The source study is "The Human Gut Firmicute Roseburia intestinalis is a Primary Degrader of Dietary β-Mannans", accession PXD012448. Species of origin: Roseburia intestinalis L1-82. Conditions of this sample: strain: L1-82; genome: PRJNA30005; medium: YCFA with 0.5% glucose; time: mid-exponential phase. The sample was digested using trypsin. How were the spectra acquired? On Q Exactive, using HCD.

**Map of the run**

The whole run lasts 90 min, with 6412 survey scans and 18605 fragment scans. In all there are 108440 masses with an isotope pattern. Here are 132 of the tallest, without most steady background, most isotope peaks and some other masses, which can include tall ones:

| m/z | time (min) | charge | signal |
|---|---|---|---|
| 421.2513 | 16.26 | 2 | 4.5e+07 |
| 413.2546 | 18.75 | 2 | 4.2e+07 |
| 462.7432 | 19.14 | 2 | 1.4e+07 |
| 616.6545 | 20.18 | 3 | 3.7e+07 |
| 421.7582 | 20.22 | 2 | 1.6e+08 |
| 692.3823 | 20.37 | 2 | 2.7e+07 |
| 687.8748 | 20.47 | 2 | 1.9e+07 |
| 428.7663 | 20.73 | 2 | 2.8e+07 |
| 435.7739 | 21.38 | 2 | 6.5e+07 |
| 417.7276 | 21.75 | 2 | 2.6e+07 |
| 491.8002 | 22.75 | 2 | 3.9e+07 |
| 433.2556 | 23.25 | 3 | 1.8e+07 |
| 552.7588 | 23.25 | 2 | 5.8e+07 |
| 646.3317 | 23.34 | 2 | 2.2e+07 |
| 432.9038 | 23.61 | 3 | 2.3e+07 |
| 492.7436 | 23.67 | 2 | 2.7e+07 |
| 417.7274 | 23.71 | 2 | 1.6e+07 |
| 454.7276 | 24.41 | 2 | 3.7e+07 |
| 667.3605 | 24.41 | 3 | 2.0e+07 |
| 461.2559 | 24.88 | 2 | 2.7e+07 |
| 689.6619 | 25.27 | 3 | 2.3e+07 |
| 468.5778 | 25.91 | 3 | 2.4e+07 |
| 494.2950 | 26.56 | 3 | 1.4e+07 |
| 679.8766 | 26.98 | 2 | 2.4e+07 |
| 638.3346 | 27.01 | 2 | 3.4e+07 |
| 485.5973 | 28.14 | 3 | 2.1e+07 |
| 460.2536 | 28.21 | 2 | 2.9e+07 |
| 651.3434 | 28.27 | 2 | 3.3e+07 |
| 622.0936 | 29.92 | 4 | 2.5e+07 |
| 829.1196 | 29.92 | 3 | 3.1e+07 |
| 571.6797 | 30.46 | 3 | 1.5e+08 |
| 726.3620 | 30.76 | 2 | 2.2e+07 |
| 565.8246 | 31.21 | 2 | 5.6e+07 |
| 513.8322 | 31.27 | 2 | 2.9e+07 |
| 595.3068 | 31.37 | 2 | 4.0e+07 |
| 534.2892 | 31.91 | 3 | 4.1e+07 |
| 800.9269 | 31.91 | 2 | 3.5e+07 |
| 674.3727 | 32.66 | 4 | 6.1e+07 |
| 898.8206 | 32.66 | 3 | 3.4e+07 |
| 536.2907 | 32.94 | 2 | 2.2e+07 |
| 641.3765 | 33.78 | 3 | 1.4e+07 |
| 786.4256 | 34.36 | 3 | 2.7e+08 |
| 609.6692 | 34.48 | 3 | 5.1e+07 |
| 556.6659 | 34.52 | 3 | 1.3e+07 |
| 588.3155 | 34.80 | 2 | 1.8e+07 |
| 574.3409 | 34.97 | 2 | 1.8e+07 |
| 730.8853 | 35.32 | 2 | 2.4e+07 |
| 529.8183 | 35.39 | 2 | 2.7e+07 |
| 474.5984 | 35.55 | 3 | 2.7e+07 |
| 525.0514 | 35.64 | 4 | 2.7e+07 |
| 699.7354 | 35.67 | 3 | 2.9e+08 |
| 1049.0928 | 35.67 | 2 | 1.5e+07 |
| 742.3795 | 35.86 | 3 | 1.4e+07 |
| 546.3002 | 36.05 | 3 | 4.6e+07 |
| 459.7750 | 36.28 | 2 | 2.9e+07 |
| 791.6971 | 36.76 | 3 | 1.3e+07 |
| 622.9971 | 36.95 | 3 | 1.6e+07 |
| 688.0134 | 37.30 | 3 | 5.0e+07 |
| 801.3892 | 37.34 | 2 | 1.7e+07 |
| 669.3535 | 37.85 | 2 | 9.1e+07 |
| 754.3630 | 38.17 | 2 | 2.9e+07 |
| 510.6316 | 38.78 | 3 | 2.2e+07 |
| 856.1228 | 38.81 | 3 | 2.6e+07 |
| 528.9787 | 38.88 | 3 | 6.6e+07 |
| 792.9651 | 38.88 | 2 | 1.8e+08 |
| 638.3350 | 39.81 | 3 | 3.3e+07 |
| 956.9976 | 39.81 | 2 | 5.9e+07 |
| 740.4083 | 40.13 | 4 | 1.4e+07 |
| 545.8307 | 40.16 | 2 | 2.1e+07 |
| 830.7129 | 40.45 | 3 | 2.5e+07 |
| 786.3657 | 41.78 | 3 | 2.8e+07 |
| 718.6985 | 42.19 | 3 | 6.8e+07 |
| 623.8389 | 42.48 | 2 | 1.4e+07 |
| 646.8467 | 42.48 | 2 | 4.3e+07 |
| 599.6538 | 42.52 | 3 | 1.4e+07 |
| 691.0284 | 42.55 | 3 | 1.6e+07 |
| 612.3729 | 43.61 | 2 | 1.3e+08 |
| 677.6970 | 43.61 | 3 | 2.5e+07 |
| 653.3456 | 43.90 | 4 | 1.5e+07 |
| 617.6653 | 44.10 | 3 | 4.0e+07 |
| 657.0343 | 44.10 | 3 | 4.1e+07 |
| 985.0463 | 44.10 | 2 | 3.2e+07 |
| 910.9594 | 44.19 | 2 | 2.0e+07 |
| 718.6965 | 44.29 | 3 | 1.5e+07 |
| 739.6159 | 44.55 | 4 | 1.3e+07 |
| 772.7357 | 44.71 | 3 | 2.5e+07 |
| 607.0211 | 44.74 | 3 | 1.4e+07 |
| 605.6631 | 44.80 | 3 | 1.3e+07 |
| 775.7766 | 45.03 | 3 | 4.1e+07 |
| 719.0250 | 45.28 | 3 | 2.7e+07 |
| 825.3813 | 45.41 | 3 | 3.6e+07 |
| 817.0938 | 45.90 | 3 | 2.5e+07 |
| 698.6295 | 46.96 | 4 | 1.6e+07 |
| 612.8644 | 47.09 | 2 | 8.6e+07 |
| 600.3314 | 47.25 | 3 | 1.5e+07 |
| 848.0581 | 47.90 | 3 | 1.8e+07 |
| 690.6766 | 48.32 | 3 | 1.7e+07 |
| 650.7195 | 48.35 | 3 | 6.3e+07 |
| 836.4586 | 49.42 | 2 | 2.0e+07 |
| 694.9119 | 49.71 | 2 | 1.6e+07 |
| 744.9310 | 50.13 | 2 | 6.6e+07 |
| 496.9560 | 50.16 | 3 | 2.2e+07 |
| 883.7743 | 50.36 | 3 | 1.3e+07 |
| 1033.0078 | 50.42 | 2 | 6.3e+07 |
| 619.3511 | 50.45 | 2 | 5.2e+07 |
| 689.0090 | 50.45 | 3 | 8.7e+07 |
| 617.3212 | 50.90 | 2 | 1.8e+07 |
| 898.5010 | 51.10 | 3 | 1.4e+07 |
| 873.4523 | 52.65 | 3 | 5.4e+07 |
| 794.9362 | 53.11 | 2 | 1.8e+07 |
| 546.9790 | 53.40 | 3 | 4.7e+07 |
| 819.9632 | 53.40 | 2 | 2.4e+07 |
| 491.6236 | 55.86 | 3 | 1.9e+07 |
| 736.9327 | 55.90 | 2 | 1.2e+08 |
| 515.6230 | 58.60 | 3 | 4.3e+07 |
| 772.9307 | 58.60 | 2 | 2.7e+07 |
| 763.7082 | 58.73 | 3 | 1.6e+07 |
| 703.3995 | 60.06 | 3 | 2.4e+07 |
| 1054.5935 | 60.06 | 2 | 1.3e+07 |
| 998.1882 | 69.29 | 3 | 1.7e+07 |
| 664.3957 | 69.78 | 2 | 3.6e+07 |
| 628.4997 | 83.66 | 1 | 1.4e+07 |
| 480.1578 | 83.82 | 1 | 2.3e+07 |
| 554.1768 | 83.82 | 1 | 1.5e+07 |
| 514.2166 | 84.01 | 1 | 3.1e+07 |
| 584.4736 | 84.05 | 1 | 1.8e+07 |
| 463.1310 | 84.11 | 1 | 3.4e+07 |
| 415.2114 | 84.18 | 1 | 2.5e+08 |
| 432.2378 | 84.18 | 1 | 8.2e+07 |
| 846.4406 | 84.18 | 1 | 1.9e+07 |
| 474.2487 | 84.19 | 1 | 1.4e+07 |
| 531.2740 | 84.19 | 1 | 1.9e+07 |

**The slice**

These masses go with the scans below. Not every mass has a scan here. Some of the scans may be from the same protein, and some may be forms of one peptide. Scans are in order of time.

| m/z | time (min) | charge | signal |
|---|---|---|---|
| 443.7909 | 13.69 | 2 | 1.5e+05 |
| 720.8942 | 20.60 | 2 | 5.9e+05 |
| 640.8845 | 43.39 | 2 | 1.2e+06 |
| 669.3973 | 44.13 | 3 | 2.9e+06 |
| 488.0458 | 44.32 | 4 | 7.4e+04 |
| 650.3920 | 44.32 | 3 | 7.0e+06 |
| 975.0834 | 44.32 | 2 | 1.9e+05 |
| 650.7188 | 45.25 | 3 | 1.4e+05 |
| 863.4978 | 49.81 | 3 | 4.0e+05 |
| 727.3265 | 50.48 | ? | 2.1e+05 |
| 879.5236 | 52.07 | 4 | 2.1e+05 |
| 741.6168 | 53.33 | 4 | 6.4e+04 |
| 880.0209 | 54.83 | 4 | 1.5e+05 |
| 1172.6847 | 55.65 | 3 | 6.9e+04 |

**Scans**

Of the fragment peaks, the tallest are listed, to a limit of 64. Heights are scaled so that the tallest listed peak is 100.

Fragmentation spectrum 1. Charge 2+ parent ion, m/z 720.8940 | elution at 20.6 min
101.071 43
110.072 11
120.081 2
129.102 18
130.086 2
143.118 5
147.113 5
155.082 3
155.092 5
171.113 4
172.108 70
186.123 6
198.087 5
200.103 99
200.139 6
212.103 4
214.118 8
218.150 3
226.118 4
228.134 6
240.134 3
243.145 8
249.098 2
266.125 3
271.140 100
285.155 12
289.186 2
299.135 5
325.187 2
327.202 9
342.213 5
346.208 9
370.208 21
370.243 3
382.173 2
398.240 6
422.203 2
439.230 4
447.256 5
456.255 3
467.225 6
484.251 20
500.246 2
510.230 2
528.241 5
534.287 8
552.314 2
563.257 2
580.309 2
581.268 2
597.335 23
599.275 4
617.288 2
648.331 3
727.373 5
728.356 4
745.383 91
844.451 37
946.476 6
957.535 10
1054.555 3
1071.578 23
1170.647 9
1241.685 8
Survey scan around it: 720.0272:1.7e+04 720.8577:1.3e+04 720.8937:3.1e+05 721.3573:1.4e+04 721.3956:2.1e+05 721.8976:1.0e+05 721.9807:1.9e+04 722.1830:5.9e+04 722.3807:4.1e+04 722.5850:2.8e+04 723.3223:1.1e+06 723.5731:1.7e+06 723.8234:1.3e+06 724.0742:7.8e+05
Peaks accounted for:
147.113 → y1
218.150 → y2
289.186 → y3
346.208 → y4
447.256 → y5
534.287 → y6
648.331 → y7
745.383 → y8
844.451 → y9
957.535 → y10
1071.578 → y11
1170.647 → y12
1241.685 → y13
200.103 → b2
271.140 → b3
370.208 → b4
484.251 → b5
597.335 → b6
129.102 → y1-H2O
130.086 → y1-NH3
200.139 → y2-H2O
727.373 → y8-H2O
728.356 → y8-NH3
1054.555 → y11-NH3
467.225 → b5-NH3
580.309 → b6-NH3
101.071 → a1
172.108 → a2
243.145 → a3
342.213 → a4
456.255 → a5
143.118 → internal AV-CO
171.113 → internal AV
186.123 → internal VN-CO
212.103 → internal PN
214.118 → internal VN
228.134 → internal NI
285.155 → internal AVN
299.135 → internal PNS
327.202 → internal VNI
398.240 → internal AVNI
528.241 → internal PNSTGA
Candidate: [Carbamidomethyl]-AAAVNIVPNSTGAAK
Posterior probability: 0.70
Protein: Glyceraldehyde-3-phosphate dehydrogenase (gap, C7GDN3), if the peptide is right

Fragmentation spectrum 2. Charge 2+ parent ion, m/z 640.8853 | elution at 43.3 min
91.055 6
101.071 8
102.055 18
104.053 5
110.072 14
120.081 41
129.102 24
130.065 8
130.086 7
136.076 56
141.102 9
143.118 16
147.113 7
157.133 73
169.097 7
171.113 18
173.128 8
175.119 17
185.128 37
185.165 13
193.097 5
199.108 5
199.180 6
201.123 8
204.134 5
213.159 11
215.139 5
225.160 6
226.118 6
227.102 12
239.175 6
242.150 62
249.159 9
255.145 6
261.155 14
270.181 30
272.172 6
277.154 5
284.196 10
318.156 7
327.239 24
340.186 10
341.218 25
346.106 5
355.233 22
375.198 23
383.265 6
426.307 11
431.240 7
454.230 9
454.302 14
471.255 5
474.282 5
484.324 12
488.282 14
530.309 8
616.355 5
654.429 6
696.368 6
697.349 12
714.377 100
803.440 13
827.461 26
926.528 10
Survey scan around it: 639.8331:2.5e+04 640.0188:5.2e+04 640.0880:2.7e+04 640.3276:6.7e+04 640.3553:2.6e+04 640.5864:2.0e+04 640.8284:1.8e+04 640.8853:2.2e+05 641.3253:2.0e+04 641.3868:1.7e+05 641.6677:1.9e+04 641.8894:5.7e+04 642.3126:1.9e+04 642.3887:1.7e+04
Peaks accounted for: none
Candidate: unassigned

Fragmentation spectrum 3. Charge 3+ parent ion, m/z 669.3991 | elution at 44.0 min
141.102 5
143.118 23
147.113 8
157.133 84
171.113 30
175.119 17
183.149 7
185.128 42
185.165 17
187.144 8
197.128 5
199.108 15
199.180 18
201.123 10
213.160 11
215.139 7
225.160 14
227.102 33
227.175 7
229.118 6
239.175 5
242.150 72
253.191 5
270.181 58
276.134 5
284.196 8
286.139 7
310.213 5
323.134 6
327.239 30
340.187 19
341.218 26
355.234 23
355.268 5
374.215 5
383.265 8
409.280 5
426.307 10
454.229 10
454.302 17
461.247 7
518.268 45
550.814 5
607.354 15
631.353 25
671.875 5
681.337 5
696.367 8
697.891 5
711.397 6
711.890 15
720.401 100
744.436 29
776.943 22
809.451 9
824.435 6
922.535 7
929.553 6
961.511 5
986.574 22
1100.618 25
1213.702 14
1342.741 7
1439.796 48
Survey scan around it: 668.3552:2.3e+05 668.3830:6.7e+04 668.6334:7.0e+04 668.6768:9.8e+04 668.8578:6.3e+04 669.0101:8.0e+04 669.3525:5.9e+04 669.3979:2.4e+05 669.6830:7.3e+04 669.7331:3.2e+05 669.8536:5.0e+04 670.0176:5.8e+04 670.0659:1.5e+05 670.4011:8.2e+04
Peaks accounted for:
175.119 → y1
374.215 → y3
461.247 → y4
518.268 → y5
631.353 → y6
744.436 → y7
929.553 → y8
986.574 → y9
1100.618 → y10
550.814 → y10^2+
1213.702 → y11
607.354 → y11^2+
1342.741 → y12
671.875 → y12^2+
1439.796 → y13
720.401 → y13^2+
776.943 → y14^2+
185.128 → b2
242.150 → b3
355.234 → b4
454.302 → b5
711.397 → y13-H2O^2+
711.890 → y13-NH3^2+
157.133 → a2
327.239 → a4
426.307 → a5
143.118 → internal IG-CO
171.113 → internal IG
185.165 → internal LV-CO
199.108 → internal PE-CO
199.180 → internal LI-CO
213.160 → internal LV
227.102 → internal PE
227.175 → internal LI
270.181 → internal GLV
284.196 → internal IGL
310.213 → internal VIP
340.187 → internal IPE
383.265 → internal IGLV
454.229 → internal PELN
696.367 → internal PELNGK[Carbamidomethyl]
Candidate: AIGLVIPELNGK[Carbamidomethyl]LIGSAQR
Posterior probability: 0.90
Protein: Glyceraldehyde-3-phosphate dehydrogenase (gap, C7GDN3)

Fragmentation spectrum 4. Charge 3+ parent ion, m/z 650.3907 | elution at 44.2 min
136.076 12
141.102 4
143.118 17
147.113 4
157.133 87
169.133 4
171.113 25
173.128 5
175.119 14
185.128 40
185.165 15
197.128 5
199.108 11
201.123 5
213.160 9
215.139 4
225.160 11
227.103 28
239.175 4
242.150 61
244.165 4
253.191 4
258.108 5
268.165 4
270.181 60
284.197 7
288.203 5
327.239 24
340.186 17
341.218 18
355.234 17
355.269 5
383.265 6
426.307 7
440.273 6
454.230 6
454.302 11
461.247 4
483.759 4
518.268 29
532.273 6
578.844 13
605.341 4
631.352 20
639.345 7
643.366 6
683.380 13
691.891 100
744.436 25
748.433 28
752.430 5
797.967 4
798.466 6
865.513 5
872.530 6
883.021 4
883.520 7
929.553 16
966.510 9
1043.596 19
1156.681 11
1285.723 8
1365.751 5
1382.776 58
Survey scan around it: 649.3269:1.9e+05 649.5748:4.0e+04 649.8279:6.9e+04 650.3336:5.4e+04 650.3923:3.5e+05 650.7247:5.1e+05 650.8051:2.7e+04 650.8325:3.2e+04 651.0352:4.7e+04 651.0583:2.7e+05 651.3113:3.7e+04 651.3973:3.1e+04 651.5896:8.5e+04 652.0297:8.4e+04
Relative to scan 3, the neutral mass is about 57.03 Da lighter. Recurring here: that scan's b3, b4, b5, y1, y4, y5, y6 and y7. Shifted by that mass, divided by the ion's charge: that scan's y8 to 872.530, y9 to 929.553, y10 to 1043.596, y11 to 1156.681, y11^2+ to 578.844.
Peaks accounted for:
175.119 → y1
461.247 → y4
518.268 → y5
631.352 → y6
744.436 → y7
872.530 → y8
929.553 → y9
1043.596 → y10
1156.681 → y11
578.844 → y11^2+
1285.723 → y12
643.366 → y12^2+
1382.776 → y13
691.891 → y13^2+
748.433 → y14^2+
797.967 → y15^2+
883.021 → y17^2+
185.128 → b2
242.150 → b3
355.234 → b4
454.302 → b5
1365.751 → y13-NH3
683.380 → y13-NH3^2+
157.133 → a2
327.239 → a4
426.307 → a5
143.118 → internal IG-CO
171.113 → internal IG
185.165 → internal LV-CO
199.108 → internal PE-CO
213.160 → internal LV
227.103 → internal PE
270.181 → internal GLV
284.197 → internal IGL
340.186 → internal IPE
355.269 → internal KLI
383.265 → internal IGLV
454.230 → internal PELN
639.345 → internal PELNGK
798.466 → y15^2+ isotope
883.520 → y17^2+ isotope
Candidate: AIGLVIPELNGKLIGSAQR
Posterior probability: 0.99
Protein: Glyceraldehyde-3-phosphate dehydrogenase (gap, C7GDN3)

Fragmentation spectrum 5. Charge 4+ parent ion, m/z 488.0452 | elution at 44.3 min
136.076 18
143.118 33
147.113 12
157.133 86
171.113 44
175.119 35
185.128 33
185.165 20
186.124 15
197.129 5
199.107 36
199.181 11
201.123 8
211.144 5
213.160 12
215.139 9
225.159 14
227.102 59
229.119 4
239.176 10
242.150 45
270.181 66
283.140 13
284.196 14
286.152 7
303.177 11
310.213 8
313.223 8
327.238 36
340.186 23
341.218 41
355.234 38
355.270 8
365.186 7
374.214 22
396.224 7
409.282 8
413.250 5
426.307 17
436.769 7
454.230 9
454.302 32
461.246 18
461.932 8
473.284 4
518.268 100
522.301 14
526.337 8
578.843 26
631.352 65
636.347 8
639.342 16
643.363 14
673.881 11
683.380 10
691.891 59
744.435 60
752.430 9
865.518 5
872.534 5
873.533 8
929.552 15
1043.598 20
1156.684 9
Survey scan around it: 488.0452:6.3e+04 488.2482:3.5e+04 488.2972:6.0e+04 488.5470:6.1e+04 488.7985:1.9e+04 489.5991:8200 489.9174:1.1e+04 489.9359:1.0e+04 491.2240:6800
The same neutral mass as scan 4, in a different charge state and at about the same time. The peaks in common include scan 4's y7, y8, y9, y10, y11, y11^2+, y12^2+ and y13^2+.
Peaks accounted for:
175.119 → y1
303.177 → y2
374.214 → y3
461.246 → y4
518.268 → y5
631.352 → y6
744.435 → y7
872.534 → y8
436.769 → y8^2+
929.552 → y9
1043.598 → y10
522.301 → y10^2+
1156.684 → y11
578.843 → y11^2+
643.363 → y12^2+
691.891 → y13^2+
185.128 → b2
242.150 → b3
355.234 → b4
454.302 → b5
286.152 → y2-NH3
683.380 → y13-NH3^2+
157.133 → a2
327.238 → a4
426.307 → a5
143.118 → internal IG-CO
171.113 → internal IG
185.165 → internal LV-CO
186.124 → internal GK
199.107 → internal PE-CO
211.144 → internal IP
213.160 → internal LV
227.102 → internal PE
270.181 → internal GLV
284.196 → internal IGL
310.213 → internal VIP
340.186 → internal IPE
355.270 → internal KLI
413.250 → internal LNGK
454.230 → internal PELN
639.342 → internal PELNGK
Candidate: AIGLVIPELNGKLIGSAQR
Posterior probability: 0.99
Protein: Glyceraldehyde-3-phosphate dehydrogenase (gap, C7GDN3)

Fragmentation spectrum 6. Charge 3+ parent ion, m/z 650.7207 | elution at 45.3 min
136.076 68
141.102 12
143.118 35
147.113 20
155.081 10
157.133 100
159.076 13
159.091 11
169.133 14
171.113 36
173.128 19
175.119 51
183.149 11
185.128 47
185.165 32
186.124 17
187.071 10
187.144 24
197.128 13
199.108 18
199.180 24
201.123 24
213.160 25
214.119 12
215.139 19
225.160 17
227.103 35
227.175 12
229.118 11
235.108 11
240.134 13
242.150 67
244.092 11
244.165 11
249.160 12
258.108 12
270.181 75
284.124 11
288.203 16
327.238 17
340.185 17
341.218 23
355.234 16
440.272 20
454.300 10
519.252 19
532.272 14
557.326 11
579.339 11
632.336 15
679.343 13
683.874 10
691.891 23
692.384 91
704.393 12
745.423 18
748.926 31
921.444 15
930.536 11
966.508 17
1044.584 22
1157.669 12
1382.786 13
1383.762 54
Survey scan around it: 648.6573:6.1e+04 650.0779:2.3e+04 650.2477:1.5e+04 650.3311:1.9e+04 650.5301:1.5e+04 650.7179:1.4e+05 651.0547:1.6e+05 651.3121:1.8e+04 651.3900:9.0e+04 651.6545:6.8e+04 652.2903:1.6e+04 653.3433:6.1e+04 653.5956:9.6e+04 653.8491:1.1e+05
Relative to scan 5, the neutral mass is about 0.99 Da heavier. The peaks in common include scan 5's b2, b3, b4, b5 and y1. Moved by the same mass: scan 5's y5 to 519.252, y6 to 632.336, y7 to 745.423, y9 to 930.536, y10 to 1044.584.
Peaks accounted for:
175.119 → y1
519.252 → y5
632.336 → y6
745.423 → y7
930.536 → y9
1044.584 → y10
1157.669 → y11
579.339 → y11^2+
1383.762 → y13
692.384 → y13^2+
748.926 → y14^2+
185.128 → b2
242.150 → b3
355.234 → b4
454.300 → b5
683.874 → y13-NH3^2+
157.133 → a2
327.238 → a4
270.181 → internal GLV
340.185 → internal IPE
Candidate: AIGLVIPELNGKLIGSAQ[Deamidated]R
Posterior probability: 0.95
Protein: Glyceraldehyde-3-phosphate dehydrogenase (gap, C7GDN3)

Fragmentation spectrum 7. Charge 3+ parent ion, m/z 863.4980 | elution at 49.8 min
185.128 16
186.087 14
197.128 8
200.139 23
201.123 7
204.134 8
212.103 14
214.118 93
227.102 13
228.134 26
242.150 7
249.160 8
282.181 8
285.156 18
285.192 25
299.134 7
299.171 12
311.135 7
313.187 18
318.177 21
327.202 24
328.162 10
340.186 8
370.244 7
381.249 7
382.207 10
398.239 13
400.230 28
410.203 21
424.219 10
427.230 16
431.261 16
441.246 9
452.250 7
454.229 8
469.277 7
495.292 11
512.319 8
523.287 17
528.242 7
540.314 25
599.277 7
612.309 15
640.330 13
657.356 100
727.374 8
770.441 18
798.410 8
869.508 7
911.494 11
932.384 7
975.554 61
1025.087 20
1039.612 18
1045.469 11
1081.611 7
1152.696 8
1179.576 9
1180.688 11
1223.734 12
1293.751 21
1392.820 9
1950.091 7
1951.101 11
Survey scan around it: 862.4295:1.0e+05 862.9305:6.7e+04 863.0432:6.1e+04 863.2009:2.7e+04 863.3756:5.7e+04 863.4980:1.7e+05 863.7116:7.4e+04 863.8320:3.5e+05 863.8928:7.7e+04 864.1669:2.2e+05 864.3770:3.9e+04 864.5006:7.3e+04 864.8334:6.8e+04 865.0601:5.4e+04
Peaks accounted for:
204.134 → y2
318.177 → y3
431.261 → y4
657.356 → y6
770.441 → y7
869.508 → y8
1039.612 → y10
1152.696 → y11
1223.734 → y12
1950.091 → y20
975.554 → y20^2+
1025.087 → y21^2+
214.118 → b3
313.187 → b4
427.230 → b5
540.314 → b6
640.330 → y6-NH3
410.203 → b5-NH3
523.287 → b6-NH3
285.192 → a4
512.319 → a6
185.128 → internal AI
197.128 → internal VP
200.139 → internal AK
212.103 → internal PN
227.102 → internal PE
228.134 → internal NI
242.150 → internal AAV
285.156 → internal AVN
299.134 → internal PNS
327.202 → internal VNI
340.186 → internal IPE
370.244 → internal KAIG
398.239 → internal AVNI
454.229 → internal PELN
528.242 → internal PNSTGA
1951.101 → y20 isotope
Candidate: AAAVNIVPNSTGAAKAIGLVIPELNGK
Posterior probability: 0.99
Protein: Glyceraldehyde-3-phosphate dehydrogenase (gap, C7GDN3)

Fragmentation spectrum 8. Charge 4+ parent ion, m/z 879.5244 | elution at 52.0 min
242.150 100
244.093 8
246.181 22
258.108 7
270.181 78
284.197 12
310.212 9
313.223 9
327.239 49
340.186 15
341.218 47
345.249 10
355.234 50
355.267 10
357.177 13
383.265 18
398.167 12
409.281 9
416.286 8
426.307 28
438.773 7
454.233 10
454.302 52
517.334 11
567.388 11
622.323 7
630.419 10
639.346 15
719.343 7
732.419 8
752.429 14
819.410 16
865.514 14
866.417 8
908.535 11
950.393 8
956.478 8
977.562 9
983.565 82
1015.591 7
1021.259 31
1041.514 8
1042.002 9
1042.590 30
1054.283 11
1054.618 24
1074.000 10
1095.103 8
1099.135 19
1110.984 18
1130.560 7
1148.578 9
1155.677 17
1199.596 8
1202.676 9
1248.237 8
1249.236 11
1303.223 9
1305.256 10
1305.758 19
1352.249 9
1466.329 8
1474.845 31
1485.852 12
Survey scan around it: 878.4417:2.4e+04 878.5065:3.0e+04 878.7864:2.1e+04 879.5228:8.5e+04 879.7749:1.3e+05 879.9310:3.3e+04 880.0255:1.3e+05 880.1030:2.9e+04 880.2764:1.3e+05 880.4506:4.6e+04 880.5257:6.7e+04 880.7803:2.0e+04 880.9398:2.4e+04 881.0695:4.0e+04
Against scan 3, the neutral mass is about 1508.89 Da heavier. Shared peaks include scan 3's b3, b4 and b5. Shifted by that mass, divided by the ion's charge: scan 3's y10^2+ to 1305.256 (y26^2+ here), y13^2+ to 1474.845 (y29^2+ here).
Peaks accounted for:
246.181 → y2
345.249 → y3
416.286 → y4
517.334 → y5
630.419 → y6
1485.852 → y15
1042.590 → y21^2+
1099.135 → y22^2+
1155.677 → y23^2+
1248.237 → y25^2+
1305.256 → y26^2+
1474.845 → y29^2+
983.565 → y29^3+
1021.259 → y30^3+
1054.283 → y31^3+
1110.984 → y33^3+
242.150 → b3
355.234 → b4
454.302 → b5
567.388 → b6
327.239 → y3-H2O
1466.329 → y29-NH3^2+
426.307 → a5
270.181 → internal GLV
284.197 → internal IGL
310.212 → internal VIP
340.186 → internal IPE
355.267 → internal KLI
357.177 → internal ELN
383.265 → internal IGLV
454.233 → internal PELN
639.346 → internal PELNGK
1054.618 → y31^3+ isotope
1305.758 → y26^2+ isotope
Candidate: AIGLVIPELNGKLIGSAQRVPTPTGSTTILTAVVK
Posterior probability: 0.90
Protein: Glyceraldehyde-3-phosphate dehydrogenase (gap, C7GDN3)

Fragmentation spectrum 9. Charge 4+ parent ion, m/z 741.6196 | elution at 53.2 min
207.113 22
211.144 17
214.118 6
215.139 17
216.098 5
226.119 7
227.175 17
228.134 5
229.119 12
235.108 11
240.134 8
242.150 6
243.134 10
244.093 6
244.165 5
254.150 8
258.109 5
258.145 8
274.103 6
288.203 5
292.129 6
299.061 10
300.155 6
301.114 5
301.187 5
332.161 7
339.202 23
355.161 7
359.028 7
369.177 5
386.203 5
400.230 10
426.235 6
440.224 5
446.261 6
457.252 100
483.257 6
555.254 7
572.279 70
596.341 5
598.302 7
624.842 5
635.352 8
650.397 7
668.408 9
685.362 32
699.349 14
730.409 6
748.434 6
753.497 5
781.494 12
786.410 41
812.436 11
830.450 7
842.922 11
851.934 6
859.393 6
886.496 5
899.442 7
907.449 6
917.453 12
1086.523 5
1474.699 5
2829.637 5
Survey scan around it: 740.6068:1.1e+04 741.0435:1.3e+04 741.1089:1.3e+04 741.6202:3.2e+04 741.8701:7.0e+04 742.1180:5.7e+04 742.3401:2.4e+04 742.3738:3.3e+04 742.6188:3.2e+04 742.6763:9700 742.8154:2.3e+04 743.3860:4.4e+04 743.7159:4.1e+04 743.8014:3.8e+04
Peaks accounted for:
400.230 → y3
457.252 → y4
572.279 → y5
685.362 → y6
786.410 → y7
917.453 → y8
235.108 → b2
332.161 → b3
440.224 → y4-NH3
555.254 → y5-NH3
899.442 → y8-H2O
699.349 → b7-H2O
812.436 → b8-H2O
207.113 → a2
211.144 → internal PI
215.139 → internal TI
216.098 → internal QS
226.119 → internal PQ
229.119 → internal LD
240.134 → internal SGI-H2O
242.150 → internal IQ
244.093 → internal DQ
258.145 → internal SGI
274.103 → internal TGD
301.114 → internal GDQ
339.202 → internal PIQ
386.203 → internal IQSG
426.235 → internal PIQS
483.257 → internal PIQSG
596.341 → internal PIQSGI
Candidate: YAPIQSGIMVTIHAYTGDQMTLDGPQR
Posterior probability: 0.90
Protein: Glyceraldehyde-3-phosphate dehydrogenase (gap, C7GDN3)

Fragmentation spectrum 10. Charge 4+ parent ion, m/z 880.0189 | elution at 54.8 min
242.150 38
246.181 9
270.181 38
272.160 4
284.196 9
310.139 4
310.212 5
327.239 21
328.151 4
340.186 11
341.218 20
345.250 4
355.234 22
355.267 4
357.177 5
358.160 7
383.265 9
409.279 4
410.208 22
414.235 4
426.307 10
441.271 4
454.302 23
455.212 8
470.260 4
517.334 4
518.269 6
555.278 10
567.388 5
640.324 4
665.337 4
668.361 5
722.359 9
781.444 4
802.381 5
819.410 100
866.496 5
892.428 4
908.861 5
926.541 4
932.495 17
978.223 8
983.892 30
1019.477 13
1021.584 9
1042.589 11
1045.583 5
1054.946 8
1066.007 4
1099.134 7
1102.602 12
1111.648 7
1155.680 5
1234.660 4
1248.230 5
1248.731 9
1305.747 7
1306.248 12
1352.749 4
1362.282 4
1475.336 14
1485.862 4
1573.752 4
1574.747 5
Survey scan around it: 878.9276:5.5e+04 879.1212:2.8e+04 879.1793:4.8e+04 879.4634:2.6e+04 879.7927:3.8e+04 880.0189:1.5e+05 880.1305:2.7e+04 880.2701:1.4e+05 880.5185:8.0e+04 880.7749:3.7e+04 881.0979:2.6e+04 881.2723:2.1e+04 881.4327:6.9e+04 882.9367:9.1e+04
Peaks accounted for:
246.181 → y2
345.250 → y3
517.334 → y5
1485.862 → y15
1042.589 → y21^2+
1099.134 → y22^2+
1155.680 → y23^2+
1248.230 → y25^2+
1305.747 → y26^2+
1362.282 → y27^2+
1475.336 → y29^2+
983.892 → y29^3+
242.150 → b3
355.234 → b4
454.302 → b5
567.388 → b6
1021.584 → b10
327.239 → y3-H2O
426.307 → a5
270.181 → internal GLV
272.160 → internal TAV
284.196 → internal IGL
310.212 → internal VIP
340.186 → internal IPE
355.267 → internal KLI
357.177 → internal TPTG
358.160 → internal ELN[Deamidated]
383.265 → internal IGLV
414.235 → internal LN[Deamidated]GK
455.212 → internal PELN[Deamidated]
1248.731 → y25^2+ isotope
1306.248 → y26^2+ isotope
Candidate: AIGLVIPELN[Deamidated]GKLIGSAQRVPTPTGSTTILTAVVK with an M+1 precursor
Posterior probability: 0.90
Protein: Glyceraldehyde-3-phosphate dehydrogenase (gap, C7GDN3)

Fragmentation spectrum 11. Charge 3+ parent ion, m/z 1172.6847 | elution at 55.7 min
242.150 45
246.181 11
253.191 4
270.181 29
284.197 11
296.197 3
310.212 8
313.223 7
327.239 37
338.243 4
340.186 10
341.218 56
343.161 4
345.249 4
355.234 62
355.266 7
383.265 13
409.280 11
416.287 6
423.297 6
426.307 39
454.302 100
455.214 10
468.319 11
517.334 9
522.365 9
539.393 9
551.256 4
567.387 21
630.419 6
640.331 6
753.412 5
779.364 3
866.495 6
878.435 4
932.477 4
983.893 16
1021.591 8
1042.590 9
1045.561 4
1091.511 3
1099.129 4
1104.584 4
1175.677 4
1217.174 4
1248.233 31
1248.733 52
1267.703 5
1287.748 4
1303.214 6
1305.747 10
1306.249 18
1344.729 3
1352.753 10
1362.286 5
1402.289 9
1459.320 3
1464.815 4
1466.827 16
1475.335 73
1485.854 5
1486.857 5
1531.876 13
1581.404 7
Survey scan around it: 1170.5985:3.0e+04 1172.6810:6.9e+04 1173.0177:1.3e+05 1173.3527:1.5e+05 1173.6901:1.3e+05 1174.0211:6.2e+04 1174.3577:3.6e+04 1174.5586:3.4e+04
Relative to scan 8, the neutral mass is about 0.96 Da heavier. Recurring here: that scan's y3, y4, y5, y6, y15, y21^2+, y22^2+ and y25^2+. Moved by the same mass, divided by the ion's charge: that scan's y26^2+ to 1305.747, y29^2+ to 1475.335.
Peaks accounted for:
246.181 → y2
345.249 → y3
416.287 → y4
517.334 → y5
630.419 → y6
1287.748 → y13
1485.854 → y15
1042.590 → y21^2+
1099.129 → y22^2+
1248.233 → y25^2+
1305.747 → y26^2+
1362.286 → y27^2+
1475.335 → y29^2+
1531.876 → y30^2+
1581.404 → y31^2+
242.150 → b3
355.234 → b4
454.302 → b5
567.387 → b6
1021.591 → b10
327.239 → y3-H2O
1466.827 → y29-NH3^2+
426.307 → a5
539.393 → a6
270.181 → internal GLV
284.197 → internal IGL
310.212 → internal VIP
340.186 → internal IPE
343.161 → internal PTGS
383.265 → internal IGLV
423.297 → internal LVIP
455.214 → internal PELN[Deamidated]
640.331 → internal PELN[Deamidated]GK
1248.733 → y25^2+ isotope
1306.249 → y26^2+ isotope
1486.857 → y15 isotope
Candidate: AIGLVIPELN[Deamidated]GKLIGSAQRVPTPTGSTTILTAVVK
Posterior probability: 0.90
Protein: Glyceraldehyde-3-phosphate dehydrogenase (gap, C7GDN3)

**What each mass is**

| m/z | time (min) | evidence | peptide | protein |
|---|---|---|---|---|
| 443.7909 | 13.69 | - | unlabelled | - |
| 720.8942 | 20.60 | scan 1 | [Carbamidomethyl]-AAAVNIVPNSTGAAK (uncertain) | gap, if the peptide is right |
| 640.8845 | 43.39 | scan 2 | unlabelled | - |
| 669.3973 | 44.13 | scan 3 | AIGLVIPELNGK[Carbamidomethyl]LIGSAQR | gap |
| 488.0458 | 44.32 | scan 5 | AIGLVIPELNGKLIGSAQR | gap |
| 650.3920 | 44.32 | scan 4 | AIGLVIPELNGKLIGSAQR | gap |
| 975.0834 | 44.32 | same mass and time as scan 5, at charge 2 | AIGLVIPELNGKLIGSAQR | gap |
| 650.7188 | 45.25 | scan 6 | AIGLVIPELNGKLIGSAQ[Deamidated]R | gap |
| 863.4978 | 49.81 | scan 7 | AAAVNIVPNSTGAAKAIGLVIPELNGK | gap |
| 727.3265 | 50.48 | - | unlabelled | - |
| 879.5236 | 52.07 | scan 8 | AIGLVIPELNGKLIGSAQRVPTPTGSTTILTAVVK | gap |
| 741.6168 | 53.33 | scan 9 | YAPIQSGIMVTIHAYTGDQMTLDGPQR | gap |
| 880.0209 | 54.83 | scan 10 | AIGLVIPELN[Deamidated]GKLIGSAQRVPTPTGSTTILTAVVK with an M+1 precursor | gap |
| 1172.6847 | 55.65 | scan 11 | AIGLVIPELN[Deamidated]GKLIGSAQRVPTPTGSTTILTAVVK | gap |

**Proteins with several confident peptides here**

- Scans 3, 4, 5, 6, 7, 8, 9, 10 and 11: 4 peptides of Glyceraldehyde-3-phosphate dehydrogenase (gap, C7GDN3). These scans cover residues 168-194 and 203-252 of its 338 residues. Scan 1 may belong here too.